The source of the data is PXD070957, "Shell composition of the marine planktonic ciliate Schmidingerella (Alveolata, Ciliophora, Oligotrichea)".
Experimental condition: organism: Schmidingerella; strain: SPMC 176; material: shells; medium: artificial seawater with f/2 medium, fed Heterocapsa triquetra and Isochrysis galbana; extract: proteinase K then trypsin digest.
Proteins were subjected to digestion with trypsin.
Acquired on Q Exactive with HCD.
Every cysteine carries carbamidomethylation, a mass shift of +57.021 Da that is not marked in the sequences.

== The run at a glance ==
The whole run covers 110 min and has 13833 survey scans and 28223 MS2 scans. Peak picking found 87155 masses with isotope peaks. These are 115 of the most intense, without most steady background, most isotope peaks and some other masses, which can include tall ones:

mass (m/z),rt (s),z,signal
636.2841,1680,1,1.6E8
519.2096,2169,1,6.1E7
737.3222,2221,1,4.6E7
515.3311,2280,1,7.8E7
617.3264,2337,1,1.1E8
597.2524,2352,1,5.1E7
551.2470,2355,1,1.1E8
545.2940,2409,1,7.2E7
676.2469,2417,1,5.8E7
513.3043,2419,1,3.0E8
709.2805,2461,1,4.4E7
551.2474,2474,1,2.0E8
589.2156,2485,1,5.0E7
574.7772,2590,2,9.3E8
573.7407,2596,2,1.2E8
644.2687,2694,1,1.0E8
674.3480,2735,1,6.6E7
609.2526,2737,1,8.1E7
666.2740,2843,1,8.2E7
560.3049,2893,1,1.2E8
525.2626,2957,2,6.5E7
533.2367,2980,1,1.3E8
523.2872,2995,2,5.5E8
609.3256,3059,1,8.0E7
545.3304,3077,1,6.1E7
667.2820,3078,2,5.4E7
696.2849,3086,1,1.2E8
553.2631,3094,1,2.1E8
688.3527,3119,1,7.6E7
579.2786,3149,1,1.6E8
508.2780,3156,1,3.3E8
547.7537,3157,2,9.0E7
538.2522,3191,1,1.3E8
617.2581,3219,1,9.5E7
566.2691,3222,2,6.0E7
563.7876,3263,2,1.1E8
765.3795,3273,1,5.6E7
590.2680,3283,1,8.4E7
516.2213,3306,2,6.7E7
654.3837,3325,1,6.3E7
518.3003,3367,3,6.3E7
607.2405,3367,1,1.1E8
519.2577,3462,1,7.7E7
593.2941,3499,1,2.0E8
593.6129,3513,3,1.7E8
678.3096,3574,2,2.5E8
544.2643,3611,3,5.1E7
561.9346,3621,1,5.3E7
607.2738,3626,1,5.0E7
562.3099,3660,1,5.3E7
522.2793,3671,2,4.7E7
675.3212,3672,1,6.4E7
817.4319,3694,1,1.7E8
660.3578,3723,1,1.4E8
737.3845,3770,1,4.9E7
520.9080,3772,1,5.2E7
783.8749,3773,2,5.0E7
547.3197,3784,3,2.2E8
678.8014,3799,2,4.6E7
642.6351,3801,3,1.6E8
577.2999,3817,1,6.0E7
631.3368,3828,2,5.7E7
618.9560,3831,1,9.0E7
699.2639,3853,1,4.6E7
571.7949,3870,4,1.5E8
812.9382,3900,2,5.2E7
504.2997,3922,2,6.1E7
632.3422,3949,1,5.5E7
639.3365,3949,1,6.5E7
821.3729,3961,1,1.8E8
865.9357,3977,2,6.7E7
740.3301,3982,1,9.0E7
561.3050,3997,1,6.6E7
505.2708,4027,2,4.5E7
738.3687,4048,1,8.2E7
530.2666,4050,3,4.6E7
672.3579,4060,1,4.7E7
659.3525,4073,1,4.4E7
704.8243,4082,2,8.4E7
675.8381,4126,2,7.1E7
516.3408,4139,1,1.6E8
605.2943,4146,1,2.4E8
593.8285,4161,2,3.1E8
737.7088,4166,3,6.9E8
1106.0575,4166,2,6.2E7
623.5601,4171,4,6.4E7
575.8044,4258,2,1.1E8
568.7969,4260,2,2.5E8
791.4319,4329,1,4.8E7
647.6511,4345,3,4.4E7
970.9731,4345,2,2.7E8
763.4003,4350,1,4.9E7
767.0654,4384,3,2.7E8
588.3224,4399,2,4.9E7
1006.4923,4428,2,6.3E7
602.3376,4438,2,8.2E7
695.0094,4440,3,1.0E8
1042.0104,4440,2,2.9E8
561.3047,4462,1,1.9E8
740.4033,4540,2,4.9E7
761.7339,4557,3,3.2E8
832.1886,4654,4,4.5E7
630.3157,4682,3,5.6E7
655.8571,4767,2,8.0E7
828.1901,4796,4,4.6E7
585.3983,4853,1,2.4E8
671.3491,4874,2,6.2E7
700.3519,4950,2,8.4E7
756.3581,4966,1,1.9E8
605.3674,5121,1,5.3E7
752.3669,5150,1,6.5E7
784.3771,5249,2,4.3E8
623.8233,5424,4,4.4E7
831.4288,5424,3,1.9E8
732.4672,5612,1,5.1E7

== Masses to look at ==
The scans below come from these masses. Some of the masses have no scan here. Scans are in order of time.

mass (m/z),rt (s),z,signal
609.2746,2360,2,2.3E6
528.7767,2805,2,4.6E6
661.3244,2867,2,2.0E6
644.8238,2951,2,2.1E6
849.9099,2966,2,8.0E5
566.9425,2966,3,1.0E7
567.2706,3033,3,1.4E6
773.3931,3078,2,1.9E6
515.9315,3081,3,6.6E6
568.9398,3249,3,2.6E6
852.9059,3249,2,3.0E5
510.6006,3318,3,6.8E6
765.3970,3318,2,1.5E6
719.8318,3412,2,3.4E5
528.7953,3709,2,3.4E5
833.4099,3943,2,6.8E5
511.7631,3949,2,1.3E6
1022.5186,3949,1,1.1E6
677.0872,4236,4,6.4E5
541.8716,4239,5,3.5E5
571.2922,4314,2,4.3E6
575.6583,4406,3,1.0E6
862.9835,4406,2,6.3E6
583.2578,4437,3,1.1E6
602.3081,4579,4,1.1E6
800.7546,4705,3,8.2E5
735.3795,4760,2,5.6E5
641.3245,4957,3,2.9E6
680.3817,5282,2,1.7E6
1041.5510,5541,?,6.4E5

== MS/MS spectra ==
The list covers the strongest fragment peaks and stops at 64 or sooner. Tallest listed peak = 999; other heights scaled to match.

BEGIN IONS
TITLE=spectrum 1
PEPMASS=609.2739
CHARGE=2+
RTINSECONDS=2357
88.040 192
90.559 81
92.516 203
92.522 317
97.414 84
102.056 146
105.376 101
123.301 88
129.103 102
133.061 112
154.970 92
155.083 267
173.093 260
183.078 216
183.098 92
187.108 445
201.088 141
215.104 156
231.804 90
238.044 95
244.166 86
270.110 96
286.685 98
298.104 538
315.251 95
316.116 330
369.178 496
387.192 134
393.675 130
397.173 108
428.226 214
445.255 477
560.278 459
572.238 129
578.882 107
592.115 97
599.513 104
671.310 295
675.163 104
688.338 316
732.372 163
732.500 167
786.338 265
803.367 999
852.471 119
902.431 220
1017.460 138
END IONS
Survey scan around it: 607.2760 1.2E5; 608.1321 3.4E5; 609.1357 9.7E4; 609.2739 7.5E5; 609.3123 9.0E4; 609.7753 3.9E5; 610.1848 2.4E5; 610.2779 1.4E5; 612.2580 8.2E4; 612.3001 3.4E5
ID: EADVDQDGRVN
Estimated probability: 99%
What each peak is: 88.040 (immonium D); 102.056 (a1); 133.061 (y1); 173.093 (a2); 183.078 (b2-H2O); 201.088 (b2); 215.104 (y2-NH3); 298.104 (b3-H2O); 316.116 (b3); 393.675 (y7-NH3²⁺); 397.173 (b4-H2O); 428.226 (y4-NH3); 445.255 (y4); 560.278 (y5); 671.310 (y6-NH3); 688.338 (y6); 786.338 (y7-NH3); 803.367 (y7); 902.431 (y8); 1017.460 (y9)

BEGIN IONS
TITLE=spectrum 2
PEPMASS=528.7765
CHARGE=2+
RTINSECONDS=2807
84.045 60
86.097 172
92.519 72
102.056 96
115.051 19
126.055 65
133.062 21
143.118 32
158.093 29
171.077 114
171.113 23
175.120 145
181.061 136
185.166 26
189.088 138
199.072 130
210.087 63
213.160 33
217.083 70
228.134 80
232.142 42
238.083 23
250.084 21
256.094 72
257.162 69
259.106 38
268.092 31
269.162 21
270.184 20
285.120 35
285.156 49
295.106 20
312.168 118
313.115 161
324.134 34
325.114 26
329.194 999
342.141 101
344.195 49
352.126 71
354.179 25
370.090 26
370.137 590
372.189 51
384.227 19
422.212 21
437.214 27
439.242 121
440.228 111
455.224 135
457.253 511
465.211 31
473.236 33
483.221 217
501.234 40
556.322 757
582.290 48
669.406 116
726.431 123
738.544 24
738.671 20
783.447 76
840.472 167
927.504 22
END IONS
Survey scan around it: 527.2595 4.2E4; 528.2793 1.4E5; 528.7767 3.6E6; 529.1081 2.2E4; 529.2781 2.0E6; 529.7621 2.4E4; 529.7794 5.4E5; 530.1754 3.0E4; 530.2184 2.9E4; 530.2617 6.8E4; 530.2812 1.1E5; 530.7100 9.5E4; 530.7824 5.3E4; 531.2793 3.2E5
ID: ESGGGLVQPGR
Estimated probability: 99%
What each peak is: 84.045 (immonium E-H2O); 86.097 (immonium L/I); 102.056 (a1); 115.051 (int. GG); 143.118 (int. GL-CO); 158.093 (y1-NH3); 171.113 (int. GL); 175.120 (y1); 185.166 (int. LV-CO); 189.088 (a2); 199.072 (b2-H2O); 213.160 (int. LV); 217.083 (b2); 228.134 (int. VQ); 232.142 (y2); 256.094 (b3-H2O); 259.106 (int. SGGG); 270.184 (int. GLV); 285.156 (int. GGGL); 312.168 (y3-NH3); 313.115 (b4-H2O); 329.194 (y3); 370.137 (b5-H2O); 439.242 (y4-H2O); 440.228 (y4-NH3); 457.253 (y4); 473.236 (a6); 483.221 (b6-H2O); 501.234 (b6); 556.322 (y5); 582.290 (b7-H2O); 669.406 (y6); 726.431 (y7); 783.447 (y8); 840.472 (y9); 927.504 (y10)

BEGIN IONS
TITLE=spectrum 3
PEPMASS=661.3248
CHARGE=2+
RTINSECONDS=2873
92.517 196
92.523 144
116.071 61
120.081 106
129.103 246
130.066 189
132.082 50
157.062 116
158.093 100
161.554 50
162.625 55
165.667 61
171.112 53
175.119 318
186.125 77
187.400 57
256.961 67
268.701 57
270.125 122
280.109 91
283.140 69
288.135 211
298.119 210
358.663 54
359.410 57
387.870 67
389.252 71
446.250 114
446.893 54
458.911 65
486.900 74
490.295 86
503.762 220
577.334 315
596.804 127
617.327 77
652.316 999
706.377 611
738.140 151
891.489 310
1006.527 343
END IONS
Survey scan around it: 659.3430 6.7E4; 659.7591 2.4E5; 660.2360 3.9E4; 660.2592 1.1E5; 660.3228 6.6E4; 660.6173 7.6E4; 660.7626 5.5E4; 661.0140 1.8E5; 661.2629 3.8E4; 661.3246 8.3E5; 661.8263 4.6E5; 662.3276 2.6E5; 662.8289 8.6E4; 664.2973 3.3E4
ID: EWDGKESTITR
Estimated probability: 99%
What each peak is: 158.093 (y1-NH3); 175.119 (y1); 186.125 (int. GK); 288.135 (a2); 298.119 (b2-H2O); 389.252 (y3); 446.250 (y8²⁺); 490.295 (y4); 503.762 (y9²⁺); 577.334 (y5); 596.804 (y10²⁺); 652.316 (precursor-H2O²⁺); 706.377 (y6); 891.489 (y8); 1006.527 (y9)

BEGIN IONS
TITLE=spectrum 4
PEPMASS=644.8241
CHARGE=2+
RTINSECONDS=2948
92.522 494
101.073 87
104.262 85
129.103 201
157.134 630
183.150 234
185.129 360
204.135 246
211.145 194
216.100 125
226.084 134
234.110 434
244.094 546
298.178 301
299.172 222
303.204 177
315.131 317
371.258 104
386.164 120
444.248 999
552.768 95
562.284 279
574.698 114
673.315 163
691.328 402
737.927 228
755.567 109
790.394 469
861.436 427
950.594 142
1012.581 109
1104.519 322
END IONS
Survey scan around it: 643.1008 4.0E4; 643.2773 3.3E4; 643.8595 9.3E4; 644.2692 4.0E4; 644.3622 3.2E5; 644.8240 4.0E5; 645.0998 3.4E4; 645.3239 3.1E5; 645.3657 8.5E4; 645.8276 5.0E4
ID: AINEAVESGDVGK
Estimated probability: 99%
What each peak is: 129.103 (y1-H2O); 157.134 (a2); 185.129 (b2); 204.135 (y2); 216.100 (int. NE-CO); 226.084 (int. NE-H2O); 244.094 (int. NE); 299.172 (b3); 303.204 (y3); 315.131 (int. NEA); 552.768 (y11²⁺); 562.284 (y6); 673.315 (y7-H2O); 691.328 (y7); 790.394 (y8); 861.436 (y9); 1104.519 (y11)

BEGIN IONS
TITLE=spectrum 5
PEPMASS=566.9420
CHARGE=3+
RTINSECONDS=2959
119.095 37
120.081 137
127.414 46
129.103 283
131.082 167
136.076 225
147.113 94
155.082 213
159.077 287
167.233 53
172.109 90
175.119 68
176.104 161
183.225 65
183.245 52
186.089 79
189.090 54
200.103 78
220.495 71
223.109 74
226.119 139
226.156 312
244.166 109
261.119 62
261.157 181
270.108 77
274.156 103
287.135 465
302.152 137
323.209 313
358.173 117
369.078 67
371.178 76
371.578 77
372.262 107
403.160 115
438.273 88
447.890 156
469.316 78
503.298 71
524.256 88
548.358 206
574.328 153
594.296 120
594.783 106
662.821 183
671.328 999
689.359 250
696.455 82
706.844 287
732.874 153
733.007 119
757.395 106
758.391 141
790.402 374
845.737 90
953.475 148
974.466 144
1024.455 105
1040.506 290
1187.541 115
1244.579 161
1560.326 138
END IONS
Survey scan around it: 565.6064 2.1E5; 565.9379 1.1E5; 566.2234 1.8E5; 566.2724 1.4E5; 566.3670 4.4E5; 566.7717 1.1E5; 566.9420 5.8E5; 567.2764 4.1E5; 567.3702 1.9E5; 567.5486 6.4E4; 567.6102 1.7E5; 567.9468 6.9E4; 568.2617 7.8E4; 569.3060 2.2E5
ID: TGQAPGFSYTDANKNK
Estimated probability: 99%
What each peak is: 120.081 (immonium F); 129.103 (y1-H2O); 131.082 (y2²⁺); 136.076 (immonium Y); 147.113 (y1); 155.082 (int. PG); 159.077 (b2); 172.109 (int. QA-CO); 186.089 (int. GQ); 200.103 (int. QA); 226.119 (int. APG); 261.157 (y2); 270.108 (b3-NH3); 287.135 (b3); 302.152 (int. PGF); 358.173 (b4); 503.298 (y4); 574.328 (y5); 594.296 (y10²⁺); 662.821 (y12-NH3²⁺); 671.328 (y12²⁺); 689.359 (y6); 706.844 (y13²⁺); 790.402 (y7); 953.475 (y8); 1040.506 (y9); 1244.579 (y11)

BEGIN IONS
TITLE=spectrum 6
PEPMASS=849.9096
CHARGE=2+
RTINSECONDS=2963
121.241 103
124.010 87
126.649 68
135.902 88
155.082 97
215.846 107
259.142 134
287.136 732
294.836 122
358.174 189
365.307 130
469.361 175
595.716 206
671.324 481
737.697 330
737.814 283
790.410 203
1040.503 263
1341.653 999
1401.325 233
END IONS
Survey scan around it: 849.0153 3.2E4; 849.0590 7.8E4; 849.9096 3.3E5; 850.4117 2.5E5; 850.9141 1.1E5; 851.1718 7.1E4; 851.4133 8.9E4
Same neutral mass as scan 5, at another charge and at about the same time. Shared peaks include scan 5's b3, b4, y7, y9 and y12²⁺.
ID: TGQAPGFSYTDANKNK
Estimated probability: 90%
What each peak is: 155.082 (int. PG); 259.142 (a3); 287.136 (b3); 358.174 (b4); 671.324 (y12²⁺); 790.410 (y7); 1040.503 (y9); 1341.653 (y12)

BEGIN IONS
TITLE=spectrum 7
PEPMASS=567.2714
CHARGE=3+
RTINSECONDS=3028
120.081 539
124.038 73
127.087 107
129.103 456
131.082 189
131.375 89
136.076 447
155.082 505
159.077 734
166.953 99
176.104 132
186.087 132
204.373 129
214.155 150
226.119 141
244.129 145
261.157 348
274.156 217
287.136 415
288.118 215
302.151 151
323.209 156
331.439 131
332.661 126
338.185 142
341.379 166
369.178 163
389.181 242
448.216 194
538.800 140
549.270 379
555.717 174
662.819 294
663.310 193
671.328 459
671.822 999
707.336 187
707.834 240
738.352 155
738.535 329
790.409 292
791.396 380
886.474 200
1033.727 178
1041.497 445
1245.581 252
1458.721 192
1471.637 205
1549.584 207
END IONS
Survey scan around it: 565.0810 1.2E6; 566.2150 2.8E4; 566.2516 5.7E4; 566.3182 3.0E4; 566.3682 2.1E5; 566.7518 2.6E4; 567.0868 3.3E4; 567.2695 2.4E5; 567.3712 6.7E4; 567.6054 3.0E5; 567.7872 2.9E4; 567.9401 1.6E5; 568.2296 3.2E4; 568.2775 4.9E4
Compared with scan 6, the neutral mass is about 0.99 Da heavier. The peaks in common include that scan's b3. Shifted by that mass, divided by the ion's charge: scan 6's y7 to 791.396, y9 to 1041.497, y12²⁺ to 671.822.
ID: TGQAPGFSYTDAN(+0.98)KNK
Estimated probability: 80%
What each peak is: 120.081 (immonium F); 127.087 (int. PG-CO); 129.103 (y1-H2O); 131.082 (y2²⁺); 136.076 (immonium Y); 155.082 (int. PG); 159.077 (b2); 186.087 (int. GQ); 226.119 (int. APG); 244.129 (y2-NH3); 261.157 (y2); 287.136 (b3); 288.118 (int. TDA); 302.151 (int. PGF); 389.181 (int. PGFS); 662.819 (y12-H2O²⁺); 663.310 (y12-NH3²⁺); 671.822 (y12²⁺); 707.336 (y13²⁺); 707.834 (y13²⁺ 13C); 791.396 (y7); 1041.497 (y9); 1245.581 (y11)

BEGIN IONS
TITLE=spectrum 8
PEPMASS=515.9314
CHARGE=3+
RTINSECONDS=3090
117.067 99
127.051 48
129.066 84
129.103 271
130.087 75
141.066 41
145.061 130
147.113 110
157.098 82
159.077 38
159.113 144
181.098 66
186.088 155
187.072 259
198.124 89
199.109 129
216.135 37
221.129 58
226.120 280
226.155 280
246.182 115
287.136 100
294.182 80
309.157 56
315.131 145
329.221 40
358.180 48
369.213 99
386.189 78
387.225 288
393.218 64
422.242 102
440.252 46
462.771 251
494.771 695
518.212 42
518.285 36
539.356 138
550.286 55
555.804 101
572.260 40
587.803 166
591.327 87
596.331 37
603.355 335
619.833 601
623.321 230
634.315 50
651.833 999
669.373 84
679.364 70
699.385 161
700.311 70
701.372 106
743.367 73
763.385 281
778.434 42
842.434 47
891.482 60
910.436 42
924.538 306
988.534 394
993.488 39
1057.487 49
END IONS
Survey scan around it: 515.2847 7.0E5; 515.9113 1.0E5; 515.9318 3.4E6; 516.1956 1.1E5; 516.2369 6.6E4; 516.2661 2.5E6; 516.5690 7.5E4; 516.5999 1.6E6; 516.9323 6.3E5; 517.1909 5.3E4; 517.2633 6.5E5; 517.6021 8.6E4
ID: GSVGAGEPKCPLM(+15.99)VK
Estimated probability: 99%
What each peak is: 117.067 (a2); 127.051 (b2-H2O); 129.066 (int. GA); 129.103 (y1-H2O); 130.087 (y1-NH3); 145.061 (b2); 147.113 (y1); 157.098 (int. VG); 159.077 (int. GE-CO); 186.088 (int. GAG); 187.072 (int. GE); 216.135 (a3); 226.120 (b3-H2O); 226.155 (int. PK); 246.182 (y2); 315.131 (int. GAGE); 329.221 (y3-CH4SO); 358.180 (int. PLM(+15.99)); 386.189 (int. PKC); 393.218 (y3); 462.771 (y8-CH4SO²⁺); 494.771 (y8²⁺); 518.212 (int. CPLM(+15.99)); 539.356 (y5-CH4SO); 550.286 (y9-H2O²⁺); 555.804 (y10-CH4SO²⁺); 587.803 (y10²⁺); 591.327 (y11-CH4SO²⁺); 603.355 (y5); 619.833 (y12-CH4SO²⁺); 623.321 (y11²⁺); 651.833 (y12²⁺); 669.373 (y13-CH4SO²⁺); 699.385 (y6-CH4SO); 701.372 (y13²⁺); 763.385 (y6); 891.482 (y7); 924.538 (y8-CH4SO); 988.534 (y8)

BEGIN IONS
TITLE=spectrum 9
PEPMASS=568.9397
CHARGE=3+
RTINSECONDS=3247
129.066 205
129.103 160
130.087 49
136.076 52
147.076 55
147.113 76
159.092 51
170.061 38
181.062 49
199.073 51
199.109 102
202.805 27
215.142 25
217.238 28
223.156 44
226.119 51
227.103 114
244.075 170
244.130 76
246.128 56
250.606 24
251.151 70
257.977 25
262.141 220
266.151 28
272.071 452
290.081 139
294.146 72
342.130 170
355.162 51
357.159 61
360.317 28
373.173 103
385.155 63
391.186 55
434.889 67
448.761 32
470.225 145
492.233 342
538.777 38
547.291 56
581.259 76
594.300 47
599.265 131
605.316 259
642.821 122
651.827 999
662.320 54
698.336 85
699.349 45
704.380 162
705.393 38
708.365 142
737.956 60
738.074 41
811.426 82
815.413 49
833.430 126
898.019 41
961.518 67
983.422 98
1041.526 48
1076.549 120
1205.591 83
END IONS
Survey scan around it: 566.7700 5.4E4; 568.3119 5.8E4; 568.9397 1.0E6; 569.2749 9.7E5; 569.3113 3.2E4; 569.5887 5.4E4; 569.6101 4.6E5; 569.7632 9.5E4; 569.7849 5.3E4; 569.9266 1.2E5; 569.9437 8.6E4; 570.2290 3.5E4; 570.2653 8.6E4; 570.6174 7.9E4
ID: ECLPEDKEVLTEDK
Estimated probability: 99%
What each peak is: 129.103 (y1-H2O); 130.087 (y1-NH3); 147.113 (y1); 199.109 (int. PE-CO); 215.142 (int. LT); 227.103 (int. PE); 244.130 (y2-H2O); 262.141 (y2); 272.071 (b2-H2O); 290.081 (b2); 342.130 (int. PED); 373.173 (y3-H2O); 385.155 (b3-H2O); 391.186 (y3); 434.889 (y11³⁺); 470.225 (int. PEDK); 492.233 (y4); 538.777 (y9²⁺); 594.300 (y10-H2O²⁺); 599.265 (int. PEDKE); 605.316 (y5); 642.821 (y11-H2O²⁺); 651.827 (y11²⁺); 698.336 (int. PEDKEV); 704.380 (y6); 708.365 (y12²⁺); 815.413 (y7-H2O); 833.430 (y7); 961.518 (y8); 983.422 (b8-H2O); 1076.549 (y9); 1205.591 (y10)

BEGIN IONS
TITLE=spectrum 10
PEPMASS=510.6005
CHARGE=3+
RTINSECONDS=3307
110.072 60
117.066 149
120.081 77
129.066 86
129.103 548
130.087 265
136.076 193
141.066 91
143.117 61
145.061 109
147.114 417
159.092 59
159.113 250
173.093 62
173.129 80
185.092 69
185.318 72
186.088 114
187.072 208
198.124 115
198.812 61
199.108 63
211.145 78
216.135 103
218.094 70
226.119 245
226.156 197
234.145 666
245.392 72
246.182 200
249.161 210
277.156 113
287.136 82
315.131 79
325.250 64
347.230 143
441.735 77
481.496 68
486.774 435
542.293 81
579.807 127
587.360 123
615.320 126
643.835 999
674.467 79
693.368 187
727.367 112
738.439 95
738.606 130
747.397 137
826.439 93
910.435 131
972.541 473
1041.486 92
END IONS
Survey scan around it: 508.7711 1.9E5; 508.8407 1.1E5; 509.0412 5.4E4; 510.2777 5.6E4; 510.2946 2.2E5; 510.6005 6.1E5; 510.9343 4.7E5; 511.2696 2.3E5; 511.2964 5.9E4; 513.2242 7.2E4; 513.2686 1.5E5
Relative to scan 8, this peptide measures about 15.99 Da lighter. Shared peaks include that scan's b2, y1 and y2. Shifted by that mass, divided by the ion's charge: that scan's y5 to 587.360, y6 to 747.397, y8 to 972.541, y8²⁺ to 486.774, y10²⁺ to 579.807.
ID: GSVGAGEPKCPLMVK
Estimated probability: 99%
What each peak is: 117.066 (a2); 129.066 (int. GA); 129.103 (y1-H2O); 130.087 (y1-NH3); 145.061 (b2); 147.114 (y1); 186.088 (int. GAG); 187.072 (int. GE); 211.145 (int. PL); 216.135 (a3); 226.119 (b3-H2O); 226.156 (int. PK); 246.182 (y2); 315.131 (int. GAGE); 486.774 (y8²⁺); 542.293 (y9-H2O²⁺); 579.807 (y10²⁺); 587.360 (y5); 615.320 (y11²⁺); 643.835 (y12²⁺); 693.368 (y13²⁺); 727.367 (int. PKCPLM); 747.397 (y6); 972.541 (y8)

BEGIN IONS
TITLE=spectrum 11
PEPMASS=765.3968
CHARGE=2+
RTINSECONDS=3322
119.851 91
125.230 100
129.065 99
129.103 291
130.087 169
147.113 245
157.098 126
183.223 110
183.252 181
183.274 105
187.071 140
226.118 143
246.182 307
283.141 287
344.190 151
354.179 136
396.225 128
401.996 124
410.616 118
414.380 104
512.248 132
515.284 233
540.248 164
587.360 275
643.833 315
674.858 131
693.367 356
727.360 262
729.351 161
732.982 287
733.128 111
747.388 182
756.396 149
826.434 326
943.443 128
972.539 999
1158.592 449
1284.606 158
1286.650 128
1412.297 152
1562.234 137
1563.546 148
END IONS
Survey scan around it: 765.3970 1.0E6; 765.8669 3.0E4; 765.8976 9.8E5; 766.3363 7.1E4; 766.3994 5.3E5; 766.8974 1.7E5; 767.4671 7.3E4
Same neutral mass as scan 10, at another charge and at about the same time. The peaks in common include that scan's y1, y2, y5, y6, y8, y12²⁺ and y13²⁺.
ID: GSVGAGEPKCPLMVK
Estimated probability: 99%
What each peak is: 129.065 (int. GA); 129.103 (y1-H2O); 130.087 (y1-NH3); 147.113 (y1); 157.098 (int. VG); 187.071 (int. GE); 226.118 (b3-H2O); 246.182 (y2); 283.141 (b4-H2O); 354.179 (b5-H2O); 540.248 (b7-H2O); 587.360 (y5); 643.833 (y12²⁺); 693.367 (y13²⁺); 727.360 (int. PKCPLM); 747.388 (y6); 756.396 (precursor-H2O²⁺); 943.443 (b10); 972.539 (y8); 1158.592 (y10); 1284.606 (b13); 1286.650 (y12)

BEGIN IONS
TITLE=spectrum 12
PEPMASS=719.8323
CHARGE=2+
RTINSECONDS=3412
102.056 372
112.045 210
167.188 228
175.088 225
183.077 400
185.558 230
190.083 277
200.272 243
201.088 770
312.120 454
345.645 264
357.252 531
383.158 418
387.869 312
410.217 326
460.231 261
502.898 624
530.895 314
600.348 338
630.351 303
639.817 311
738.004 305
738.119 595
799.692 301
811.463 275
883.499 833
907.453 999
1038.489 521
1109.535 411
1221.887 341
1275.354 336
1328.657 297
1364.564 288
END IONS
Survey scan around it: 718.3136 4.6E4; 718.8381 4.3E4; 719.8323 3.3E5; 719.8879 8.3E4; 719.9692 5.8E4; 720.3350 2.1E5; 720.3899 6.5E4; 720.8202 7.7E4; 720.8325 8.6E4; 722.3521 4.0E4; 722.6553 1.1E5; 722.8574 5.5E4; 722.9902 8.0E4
ID: EAEAMNYEGSPIK
Estimated probability: 99%
What each peak is: 102.056 (a1); 183.077 (b2-H2O); 201.088 (b2); 312.120 (b3-H2O); 357.252 (y3); 383.158 (b4-H2O); 630.351 (y6); 907.453 (y8); 1038.489 (y9); 1109.535 (y10)

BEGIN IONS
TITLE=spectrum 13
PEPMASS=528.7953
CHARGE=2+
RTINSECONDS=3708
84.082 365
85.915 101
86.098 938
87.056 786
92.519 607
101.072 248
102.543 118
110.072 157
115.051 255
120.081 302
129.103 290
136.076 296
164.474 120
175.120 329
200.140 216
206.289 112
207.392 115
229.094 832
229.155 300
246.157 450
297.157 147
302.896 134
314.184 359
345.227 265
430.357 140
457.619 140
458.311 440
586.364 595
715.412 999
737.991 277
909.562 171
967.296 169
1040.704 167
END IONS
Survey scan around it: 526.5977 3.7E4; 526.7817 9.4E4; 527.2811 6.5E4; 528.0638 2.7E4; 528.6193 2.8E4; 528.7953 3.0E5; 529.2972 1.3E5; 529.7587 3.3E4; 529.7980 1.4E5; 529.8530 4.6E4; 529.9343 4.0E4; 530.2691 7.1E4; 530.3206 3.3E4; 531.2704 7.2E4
ID: GGNIEQLVAR
Estimated probability: 99%
What each peak is: 86.098 (immonium L/I); 87.056 (a2); 101.072 (immonium Q); 115.051 (b2); 175.120 (y1); 229.094 (b3); 246.157 (y2); 345.227 (y3); 458.311 (y4); 586.364 (y5); 715.412 (y6)

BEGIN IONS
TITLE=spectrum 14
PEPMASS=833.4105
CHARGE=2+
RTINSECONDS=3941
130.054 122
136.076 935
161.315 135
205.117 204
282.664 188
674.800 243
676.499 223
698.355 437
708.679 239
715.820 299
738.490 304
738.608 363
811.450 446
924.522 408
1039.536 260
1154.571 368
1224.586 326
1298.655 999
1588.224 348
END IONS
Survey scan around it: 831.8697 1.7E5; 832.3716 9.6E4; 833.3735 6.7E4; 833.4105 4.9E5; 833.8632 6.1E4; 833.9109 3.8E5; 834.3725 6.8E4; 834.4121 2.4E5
ID: GIAGRQDILDDSGYVS
Estimated probability: 90%
What each peak is: 136.076 (immonium Y); 205.117 (y2); 698.355 (b7); 811.450 (b8); 924.522 (b9); 1039.536 (b10); 1154.571 (b11); 1224.586 (b12-NH3)

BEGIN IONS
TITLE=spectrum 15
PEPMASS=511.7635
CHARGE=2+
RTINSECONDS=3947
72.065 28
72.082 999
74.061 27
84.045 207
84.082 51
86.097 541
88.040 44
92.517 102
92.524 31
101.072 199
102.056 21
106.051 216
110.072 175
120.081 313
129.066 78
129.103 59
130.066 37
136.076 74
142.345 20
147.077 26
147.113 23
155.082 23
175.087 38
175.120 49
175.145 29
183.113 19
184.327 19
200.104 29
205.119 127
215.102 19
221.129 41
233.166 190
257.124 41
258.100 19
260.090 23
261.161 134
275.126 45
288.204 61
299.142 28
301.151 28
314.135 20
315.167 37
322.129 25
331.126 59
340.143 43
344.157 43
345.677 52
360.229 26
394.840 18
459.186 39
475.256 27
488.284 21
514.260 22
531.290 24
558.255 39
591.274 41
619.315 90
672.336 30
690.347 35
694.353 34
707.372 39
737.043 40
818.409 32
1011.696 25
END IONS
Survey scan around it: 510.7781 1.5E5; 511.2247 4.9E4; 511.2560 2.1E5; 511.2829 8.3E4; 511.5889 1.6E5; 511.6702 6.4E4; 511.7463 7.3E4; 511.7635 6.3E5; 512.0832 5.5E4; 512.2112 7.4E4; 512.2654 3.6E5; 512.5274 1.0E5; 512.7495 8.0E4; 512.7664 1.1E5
ID: FLVDSGAQVS
Estimated probability: 99%
What each peak is: 72.082 (immonium V); 84.045 (immonium Q-NH3); 86.097 (immonium L/I); 88.040 (y1-H2O); 101.072 (immonium Q); 106.051 (y1); 120.081 (immonium F); 129.066 (int. GA); 200.104 (int. AQ); 205.119 (y2); 215.102 (int. VD); 233.166 (a2); 257.124 (int. GAQ); 260.090 (int. DSG); 261.161 (b2); 315.167 (y3-H2O); 331.126 (int. DSGA); 344.157 (int. SGAQ); 360.229 (b3); 475.256 (b4); 619.315 (b6); 672.336 (b7-H2O); 690.347 (b7); 818.409 (b8)

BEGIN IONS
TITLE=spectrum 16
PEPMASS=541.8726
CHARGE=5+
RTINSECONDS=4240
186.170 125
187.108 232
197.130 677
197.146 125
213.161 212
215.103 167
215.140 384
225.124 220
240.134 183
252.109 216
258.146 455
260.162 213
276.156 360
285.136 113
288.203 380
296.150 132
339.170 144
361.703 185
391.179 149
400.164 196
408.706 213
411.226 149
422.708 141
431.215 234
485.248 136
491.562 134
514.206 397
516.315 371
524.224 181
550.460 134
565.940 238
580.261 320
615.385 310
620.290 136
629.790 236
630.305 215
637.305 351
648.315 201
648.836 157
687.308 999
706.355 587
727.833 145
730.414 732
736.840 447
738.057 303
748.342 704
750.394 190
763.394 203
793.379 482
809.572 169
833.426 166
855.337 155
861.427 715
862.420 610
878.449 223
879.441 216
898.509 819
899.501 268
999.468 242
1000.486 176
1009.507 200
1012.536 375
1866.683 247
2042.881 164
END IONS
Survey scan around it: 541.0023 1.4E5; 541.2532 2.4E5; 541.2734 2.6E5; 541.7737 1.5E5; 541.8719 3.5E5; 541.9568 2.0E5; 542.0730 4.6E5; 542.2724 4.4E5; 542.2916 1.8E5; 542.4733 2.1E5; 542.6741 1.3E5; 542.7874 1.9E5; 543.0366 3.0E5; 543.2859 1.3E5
ID: ELSANHNILQIVDVCHDVEKDEK
Estimated probability: 99%
What each peak is: 187.108 (int. VD-CO); 213.161 (int. IV); 215.103 (int. VD); 215.140 (a2); 225.124 (b2-H2O); 252.109 (int. NH); 258.146 (y2-H2O); 276.156 (y2); 391.179 (y3); 422.708 (y7-H2O²⁺); 431.215 (b8-H2O²⁺); 491.562 (y12³⁺); 580.261 (y9²⁺); 629.790 (y10²⁺); 630.305 (y5-H2O); 648.315 (y5); 687.308 (y11²⁺); 727.833 (y12-H2O²⁺); 736.840 (y12²⁺); 748.342 (b7-H2O); 793.379 (y13²⁺); 861.427 (b8-H2O); 862.420 (y7); 879.441 (b8); 999.468 (y8)

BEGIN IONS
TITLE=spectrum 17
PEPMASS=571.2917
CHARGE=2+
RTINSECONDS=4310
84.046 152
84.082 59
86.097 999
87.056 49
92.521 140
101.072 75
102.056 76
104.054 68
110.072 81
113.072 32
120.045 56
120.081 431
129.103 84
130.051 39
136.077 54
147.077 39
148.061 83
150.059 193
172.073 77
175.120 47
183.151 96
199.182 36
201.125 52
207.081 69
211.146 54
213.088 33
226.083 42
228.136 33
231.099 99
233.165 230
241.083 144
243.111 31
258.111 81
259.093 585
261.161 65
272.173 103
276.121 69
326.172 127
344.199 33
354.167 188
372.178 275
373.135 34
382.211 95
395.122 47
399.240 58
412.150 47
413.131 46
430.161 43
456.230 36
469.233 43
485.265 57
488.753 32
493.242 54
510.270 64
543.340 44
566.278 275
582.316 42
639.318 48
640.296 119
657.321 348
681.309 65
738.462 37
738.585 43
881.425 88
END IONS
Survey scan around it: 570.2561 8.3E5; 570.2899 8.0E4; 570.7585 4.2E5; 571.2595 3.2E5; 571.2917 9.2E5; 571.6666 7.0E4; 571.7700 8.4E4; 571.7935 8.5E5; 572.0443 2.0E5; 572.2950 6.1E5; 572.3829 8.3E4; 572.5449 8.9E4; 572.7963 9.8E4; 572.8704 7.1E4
ID: EEIIPLGNQE
Estimated probability: 99%
What each peak is: 84.046 (immonium E-H2O); 86.097 (immonium L/I); 87.056 (immonium N); 101.072 (immonium Q); 102.056 (a1); 130.051 (y1-H2O); 148.061 (y1); 172.073 (int. GN); 183.151 (int. IP-CO); 211.146 (int. IP); 231.099 (a2); 241.083 (b2-H2O); 243.111 (int. NQ); 258.111 (y2-H2O); 259.093 (b2); 276.121 (y2); 354.167 (b3-H2O); 372.178 (b3); 373.135 (y3-NH3); 382.211 (int. PLGN); 430.161 (y4-NH3); 485.265 (b4); 510.270 (int. PLGNQ); 582.316 (b5); 639.318 (y6-H2O); 640.296 (y6-NH3); 657.321 (y6)

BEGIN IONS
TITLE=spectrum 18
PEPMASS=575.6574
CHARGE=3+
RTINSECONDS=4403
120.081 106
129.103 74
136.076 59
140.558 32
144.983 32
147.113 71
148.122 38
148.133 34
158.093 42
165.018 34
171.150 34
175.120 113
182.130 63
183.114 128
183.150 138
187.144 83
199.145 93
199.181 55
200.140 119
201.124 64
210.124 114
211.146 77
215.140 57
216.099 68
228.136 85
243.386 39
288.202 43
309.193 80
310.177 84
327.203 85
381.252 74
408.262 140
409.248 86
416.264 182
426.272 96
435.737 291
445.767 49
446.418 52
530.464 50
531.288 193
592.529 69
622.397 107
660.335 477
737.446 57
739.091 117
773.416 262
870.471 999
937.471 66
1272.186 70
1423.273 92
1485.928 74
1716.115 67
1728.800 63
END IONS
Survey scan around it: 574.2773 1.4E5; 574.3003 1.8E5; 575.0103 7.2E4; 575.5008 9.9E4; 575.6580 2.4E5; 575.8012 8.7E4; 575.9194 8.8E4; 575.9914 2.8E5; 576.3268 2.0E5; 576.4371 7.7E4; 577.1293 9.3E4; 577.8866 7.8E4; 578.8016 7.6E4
ID: QVVVLTNTPLEDQLR
Estimated probability: 99%
What each peak is: 158.093 (y1-NH3); 171.150 (int. VV-CO); 175.120 (y1); 183.150 (int. PL-CO); 187.144 (int. LT-CO); 199.145 (int. VV); 200.140 (a2); 210.124 (b2-H2O); 211.146 (int. PL); 215.140 (int. LT); 216.099 (int. TN); 228.136 (b2); 288.202 (y2); 309.193 (b3-H2O); 310.177 (b3-NH3); 327.203 (b3); 408.262 (b4-H2O); 409.248 (b4-NH3); 416.264 (y3); 426.272 (b4); 435.737 (y7²⁺); 531.288 (y4); 622.397 (b6-H2O); 660.335 (y5); 773.416 (y6); 870.471 (y7)

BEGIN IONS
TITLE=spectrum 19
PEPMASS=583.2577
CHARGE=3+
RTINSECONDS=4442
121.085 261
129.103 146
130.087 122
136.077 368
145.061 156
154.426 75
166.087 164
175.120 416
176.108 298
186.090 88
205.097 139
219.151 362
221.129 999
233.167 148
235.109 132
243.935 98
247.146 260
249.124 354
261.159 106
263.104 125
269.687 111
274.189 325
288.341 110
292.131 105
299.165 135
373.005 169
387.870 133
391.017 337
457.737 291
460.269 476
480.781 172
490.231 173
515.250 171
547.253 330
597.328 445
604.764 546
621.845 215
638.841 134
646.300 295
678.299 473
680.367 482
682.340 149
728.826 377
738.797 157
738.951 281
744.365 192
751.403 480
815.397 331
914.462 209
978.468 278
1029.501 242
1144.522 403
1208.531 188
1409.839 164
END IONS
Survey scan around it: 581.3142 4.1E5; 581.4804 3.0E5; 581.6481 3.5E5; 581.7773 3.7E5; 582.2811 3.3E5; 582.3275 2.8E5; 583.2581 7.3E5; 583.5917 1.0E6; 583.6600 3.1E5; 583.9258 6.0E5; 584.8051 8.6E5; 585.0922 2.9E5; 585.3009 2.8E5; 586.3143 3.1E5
ID: SGFTFDDYAM(+15.99)HWVR
Estimated probability: 99%
What each peak is: 136.077 (immonium Y); 145.061 (b2); 175.120 (y1); 274.189 (y2); 292.131 (b3); 299.165 (y4²⁺); 460.269 (y3); 515.250 (y8-CH4SO²⁺); 547.253 (y8²⁺); 597.328 (y4); 604.764 (y9²⁺); 646.300 (y10-CH4SO²⁺); 678.299 (y10²⁺); 680.367 (y5-CH4SO); 728.826 (y11²⁺); 744.365 (y5); 751.403 (y6-CH4SO); 815.397 (y6); 914.462 (y7-CH4SO); 978.468 (y7); 1029.501 (y8-CH4SO); 1144.522 (y9-CH4SO); 1208.531 (y9)

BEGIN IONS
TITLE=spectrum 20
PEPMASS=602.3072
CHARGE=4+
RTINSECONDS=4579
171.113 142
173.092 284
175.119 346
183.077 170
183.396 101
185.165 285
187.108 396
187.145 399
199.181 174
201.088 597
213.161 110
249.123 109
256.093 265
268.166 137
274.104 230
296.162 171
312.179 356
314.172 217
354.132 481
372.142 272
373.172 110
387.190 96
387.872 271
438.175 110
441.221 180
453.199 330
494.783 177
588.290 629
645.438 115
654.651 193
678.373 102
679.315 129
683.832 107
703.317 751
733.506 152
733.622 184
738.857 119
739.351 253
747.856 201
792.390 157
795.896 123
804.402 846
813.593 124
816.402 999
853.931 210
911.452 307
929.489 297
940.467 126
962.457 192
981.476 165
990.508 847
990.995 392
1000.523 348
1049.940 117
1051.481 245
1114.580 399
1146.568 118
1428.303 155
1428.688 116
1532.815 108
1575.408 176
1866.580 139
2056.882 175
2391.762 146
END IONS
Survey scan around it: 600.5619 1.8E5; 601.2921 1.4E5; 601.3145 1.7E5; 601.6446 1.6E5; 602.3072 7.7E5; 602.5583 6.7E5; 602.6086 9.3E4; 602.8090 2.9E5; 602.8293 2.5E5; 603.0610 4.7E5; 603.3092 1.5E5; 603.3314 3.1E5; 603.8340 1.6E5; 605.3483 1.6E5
ID: EAIIGTDVLQDHNAILDFEHR
Estimated probability: 99%
What each peak is: 171.113 (int. IG); 173.092 (a2); 175.119 (y1); 183.077 (b2-H2O); 185.165 (int. VL-CO); 201.088 (b2); 213.161 (int. VL); 256.093 (int. GTD-H2O); 274.104 (int. GTD); 296.162 (b3-H2O); 312.179 (y2); 314.172 (b3); 373.172 (int. GTDV); 387.190 (int. IGTD); 438.175 (int. DHNA); 441.221 (y3); 588.290 (y4); 683.832 (y11²⁺); 703.317 (y5); 738.857 (y12-H2O²⁺); 739.351 (y12-NH3²⁺); 747.856 (y12²⁺); 804.402 (y13²⁺); 816.402 (y6); 853.931 (y14²⁺); 911.452 (y15²⁺); 929.489 (y7); 981.476 (y17-H2O²⁺); 1000.523 (y8); 1114.580 (y9)

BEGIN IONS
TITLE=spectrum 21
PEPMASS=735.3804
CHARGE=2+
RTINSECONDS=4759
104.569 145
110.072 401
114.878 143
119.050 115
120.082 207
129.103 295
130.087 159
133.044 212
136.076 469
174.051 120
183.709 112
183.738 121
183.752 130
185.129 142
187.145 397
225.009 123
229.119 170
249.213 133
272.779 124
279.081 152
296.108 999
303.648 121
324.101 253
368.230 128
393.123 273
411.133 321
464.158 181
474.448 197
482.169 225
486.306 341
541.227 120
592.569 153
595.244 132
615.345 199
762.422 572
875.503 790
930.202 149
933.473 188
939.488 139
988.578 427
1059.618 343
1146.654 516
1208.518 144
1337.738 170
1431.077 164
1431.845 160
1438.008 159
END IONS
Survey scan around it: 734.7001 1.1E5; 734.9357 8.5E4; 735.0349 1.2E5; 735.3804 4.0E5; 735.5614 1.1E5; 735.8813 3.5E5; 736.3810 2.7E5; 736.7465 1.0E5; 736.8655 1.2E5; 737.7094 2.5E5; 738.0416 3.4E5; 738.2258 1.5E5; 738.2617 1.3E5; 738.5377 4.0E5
ID: CYSAIIFETPLR
Estimated probability: 99%
What each peak is: 120.082 (immonium F); 133.044 (a1); 136.076 (immonium Y); 185.129 (int. AI); 296.108 (a2); 324.101 (b2); 368.230 (y3-NH3); 393.123 (b3-H2O); 411.133 (b3); 464.158 (b4-H2O); 482.169 (b4); 486.306 (y4); 595.244 (b5); 615.345 (y5); 762.422 (y6); 875.503 (y7); 988.578 (y8); 1059.618 (y9); 1146.654 (y10)

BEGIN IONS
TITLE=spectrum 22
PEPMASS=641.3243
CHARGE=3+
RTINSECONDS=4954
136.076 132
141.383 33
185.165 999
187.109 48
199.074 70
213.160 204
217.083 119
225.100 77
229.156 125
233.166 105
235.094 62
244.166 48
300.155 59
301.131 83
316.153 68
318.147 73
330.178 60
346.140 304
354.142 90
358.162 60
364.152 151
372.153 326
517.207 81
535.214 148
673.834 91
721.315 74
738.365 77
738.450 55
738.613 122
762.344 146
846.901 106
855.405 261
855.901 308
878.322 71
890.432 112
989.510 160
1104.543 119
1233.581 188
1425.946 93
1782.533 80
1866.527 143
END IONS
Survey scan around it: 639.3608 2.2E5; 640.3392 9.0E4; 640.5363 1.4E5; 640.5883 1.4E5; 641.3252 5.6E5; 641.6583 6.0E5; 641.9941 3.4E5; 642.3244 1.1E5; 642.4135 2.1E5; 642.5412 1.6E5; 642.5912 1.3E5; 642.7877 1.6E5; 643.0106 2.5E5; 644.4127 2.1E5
ID: LVDTFLEDVKNLYHSE
Estimated probability: 99%
What each peak is: 136.076 (immonium Y); 185.165 (a2); 213.160 (b2); 217.083 (y2-H2O); 225.100 (int. HS); 235.094 (y2); 301.131 (int. YH); 316.153 (int. VDT); 346.140 (int. DTF-H2O); 354.142 (y3-H2O); 358.162 (int. LED); 364.152 (int. DTF); 372.153 (y3); 517.207 (y4-H2O); 535.214 (y4); 673.834 (y11²⁺); 738.365 (y12-H2O²⁺); 762.344 (y6); 846.901 (y14-NH3²⁺); 855.405 (y14²⁺); 855.901 (y14²⁺ 13C); 890.432 (y7); 989.510 (y8); 1104.543 (y9); 1233.581 (y10)

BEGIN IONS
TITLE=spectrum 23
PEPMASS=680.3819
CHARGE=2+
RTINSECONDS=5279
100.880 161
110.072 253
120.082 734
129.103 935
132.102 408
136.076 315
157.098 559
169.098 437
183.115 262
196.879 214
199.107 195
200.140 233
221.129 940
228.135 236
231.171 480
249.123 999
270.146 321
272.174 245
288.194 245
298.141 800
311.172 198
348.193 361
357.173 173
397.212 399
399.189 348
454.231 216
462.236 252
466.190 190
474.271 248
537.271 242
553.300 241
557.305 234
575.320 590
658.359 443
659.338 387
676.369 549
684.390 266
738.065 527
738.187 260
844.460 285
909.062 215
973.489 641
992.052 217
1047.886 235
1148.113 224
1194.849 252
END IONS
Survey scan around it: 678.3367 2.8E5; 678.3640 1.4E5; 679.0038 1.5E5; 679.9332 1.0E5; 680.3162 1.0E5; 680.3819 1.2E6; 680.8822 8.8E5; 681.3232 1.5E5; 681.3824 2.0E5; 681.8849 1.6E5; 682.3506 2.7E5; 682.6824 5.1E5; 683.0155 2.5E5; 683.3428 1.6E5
ID: TFVNITPAEVGVL
Estimated probability: 99%
What each peak is: 120.082 (immonium F); 129.103 (int. VG-CO); 132.102 (y1); 157.098 (int. VG); 169.098 (int. PA); 199.107 (int. TP); 200.140 (int. NI-CO); 221.129 (a2); 228.135 (int. NI); 231.171 (y2); 249.123 (b2); 270.146 (int. TPA); 288.194 (y3); 298.141 (int. PAE); 348.193 (b3); 397.212 (int. PAEV); 399.189 (int. TPAE); 454.231 (int. PAEVG); 462.236 (b4); 474.271 (int. FVNI); 553.300 (int. PAEVGV); 557.305 (b5-H2O); 575.320 (b5); 658.359 (b6-H2O); 659.338 (b6-NH3); 676.369 (b6); 684.390 (y7); 844.460 (b8)

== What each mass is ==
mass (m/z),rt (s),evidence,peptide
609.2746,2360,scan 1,EADVDQDGRVN
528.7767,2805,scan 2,ESGGGLVQPGR
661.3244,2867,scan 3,EWDGKESTITR
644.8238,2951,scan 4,AINEAVESGDVGK
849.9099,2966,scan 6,TGQAPGFSYTDANKNK
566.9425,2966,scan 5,TGQAPGFSYTDANKNK
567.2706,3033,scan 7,TGQAPGFSYTDAN(+0.98)KNK (uncertain)
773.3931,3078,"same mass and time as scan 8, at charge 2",GSVGAGEPKCPLM(+15.99)VK
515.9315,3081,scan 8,GSVGAGEPKCPLM(+15.99)VK
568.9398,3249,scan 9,ECLPEDKEVLTEDK
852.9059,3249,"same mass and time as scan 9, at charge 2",ECLPEDKEVLTEDK
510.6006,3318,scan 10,GSVGAGEPKCPLMVK
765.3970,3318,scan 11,GSVGAGEPKCPLMVK
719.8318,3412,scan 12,EAEAMNYEGSPIK
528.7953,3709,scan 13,GGNIEQLVAR
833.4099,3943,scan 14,GIAGRQDILDDSGYVS
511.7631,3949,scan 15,FLVDSGAQVS
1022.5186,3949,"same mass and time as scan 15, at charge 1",FLVDSGAQVS
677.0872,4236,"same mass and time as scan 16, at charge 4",ELSANHNILQIVDVCHDVEKDEK
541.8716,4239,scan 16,ELSANHNILQIVDVCHDVEKDEK
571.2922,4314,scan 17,EEIIPLGNQE
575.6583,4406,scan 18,QVVVLTNTPLEDQLR
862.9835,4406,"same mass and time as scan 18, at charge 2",QVVVLTNTPLEDQLR
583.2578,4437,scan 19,SGFTFDDYAM(+15.99)HWVR
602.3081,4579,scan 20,EAIIGTDVLQDHNAILDFEHR
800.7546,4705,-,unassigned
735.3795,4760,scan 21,CYSAIIFETPLR
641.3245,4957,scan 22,LVDTFLEDVKNLYHSE
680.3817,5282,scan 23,TFVNITPAEVGVL
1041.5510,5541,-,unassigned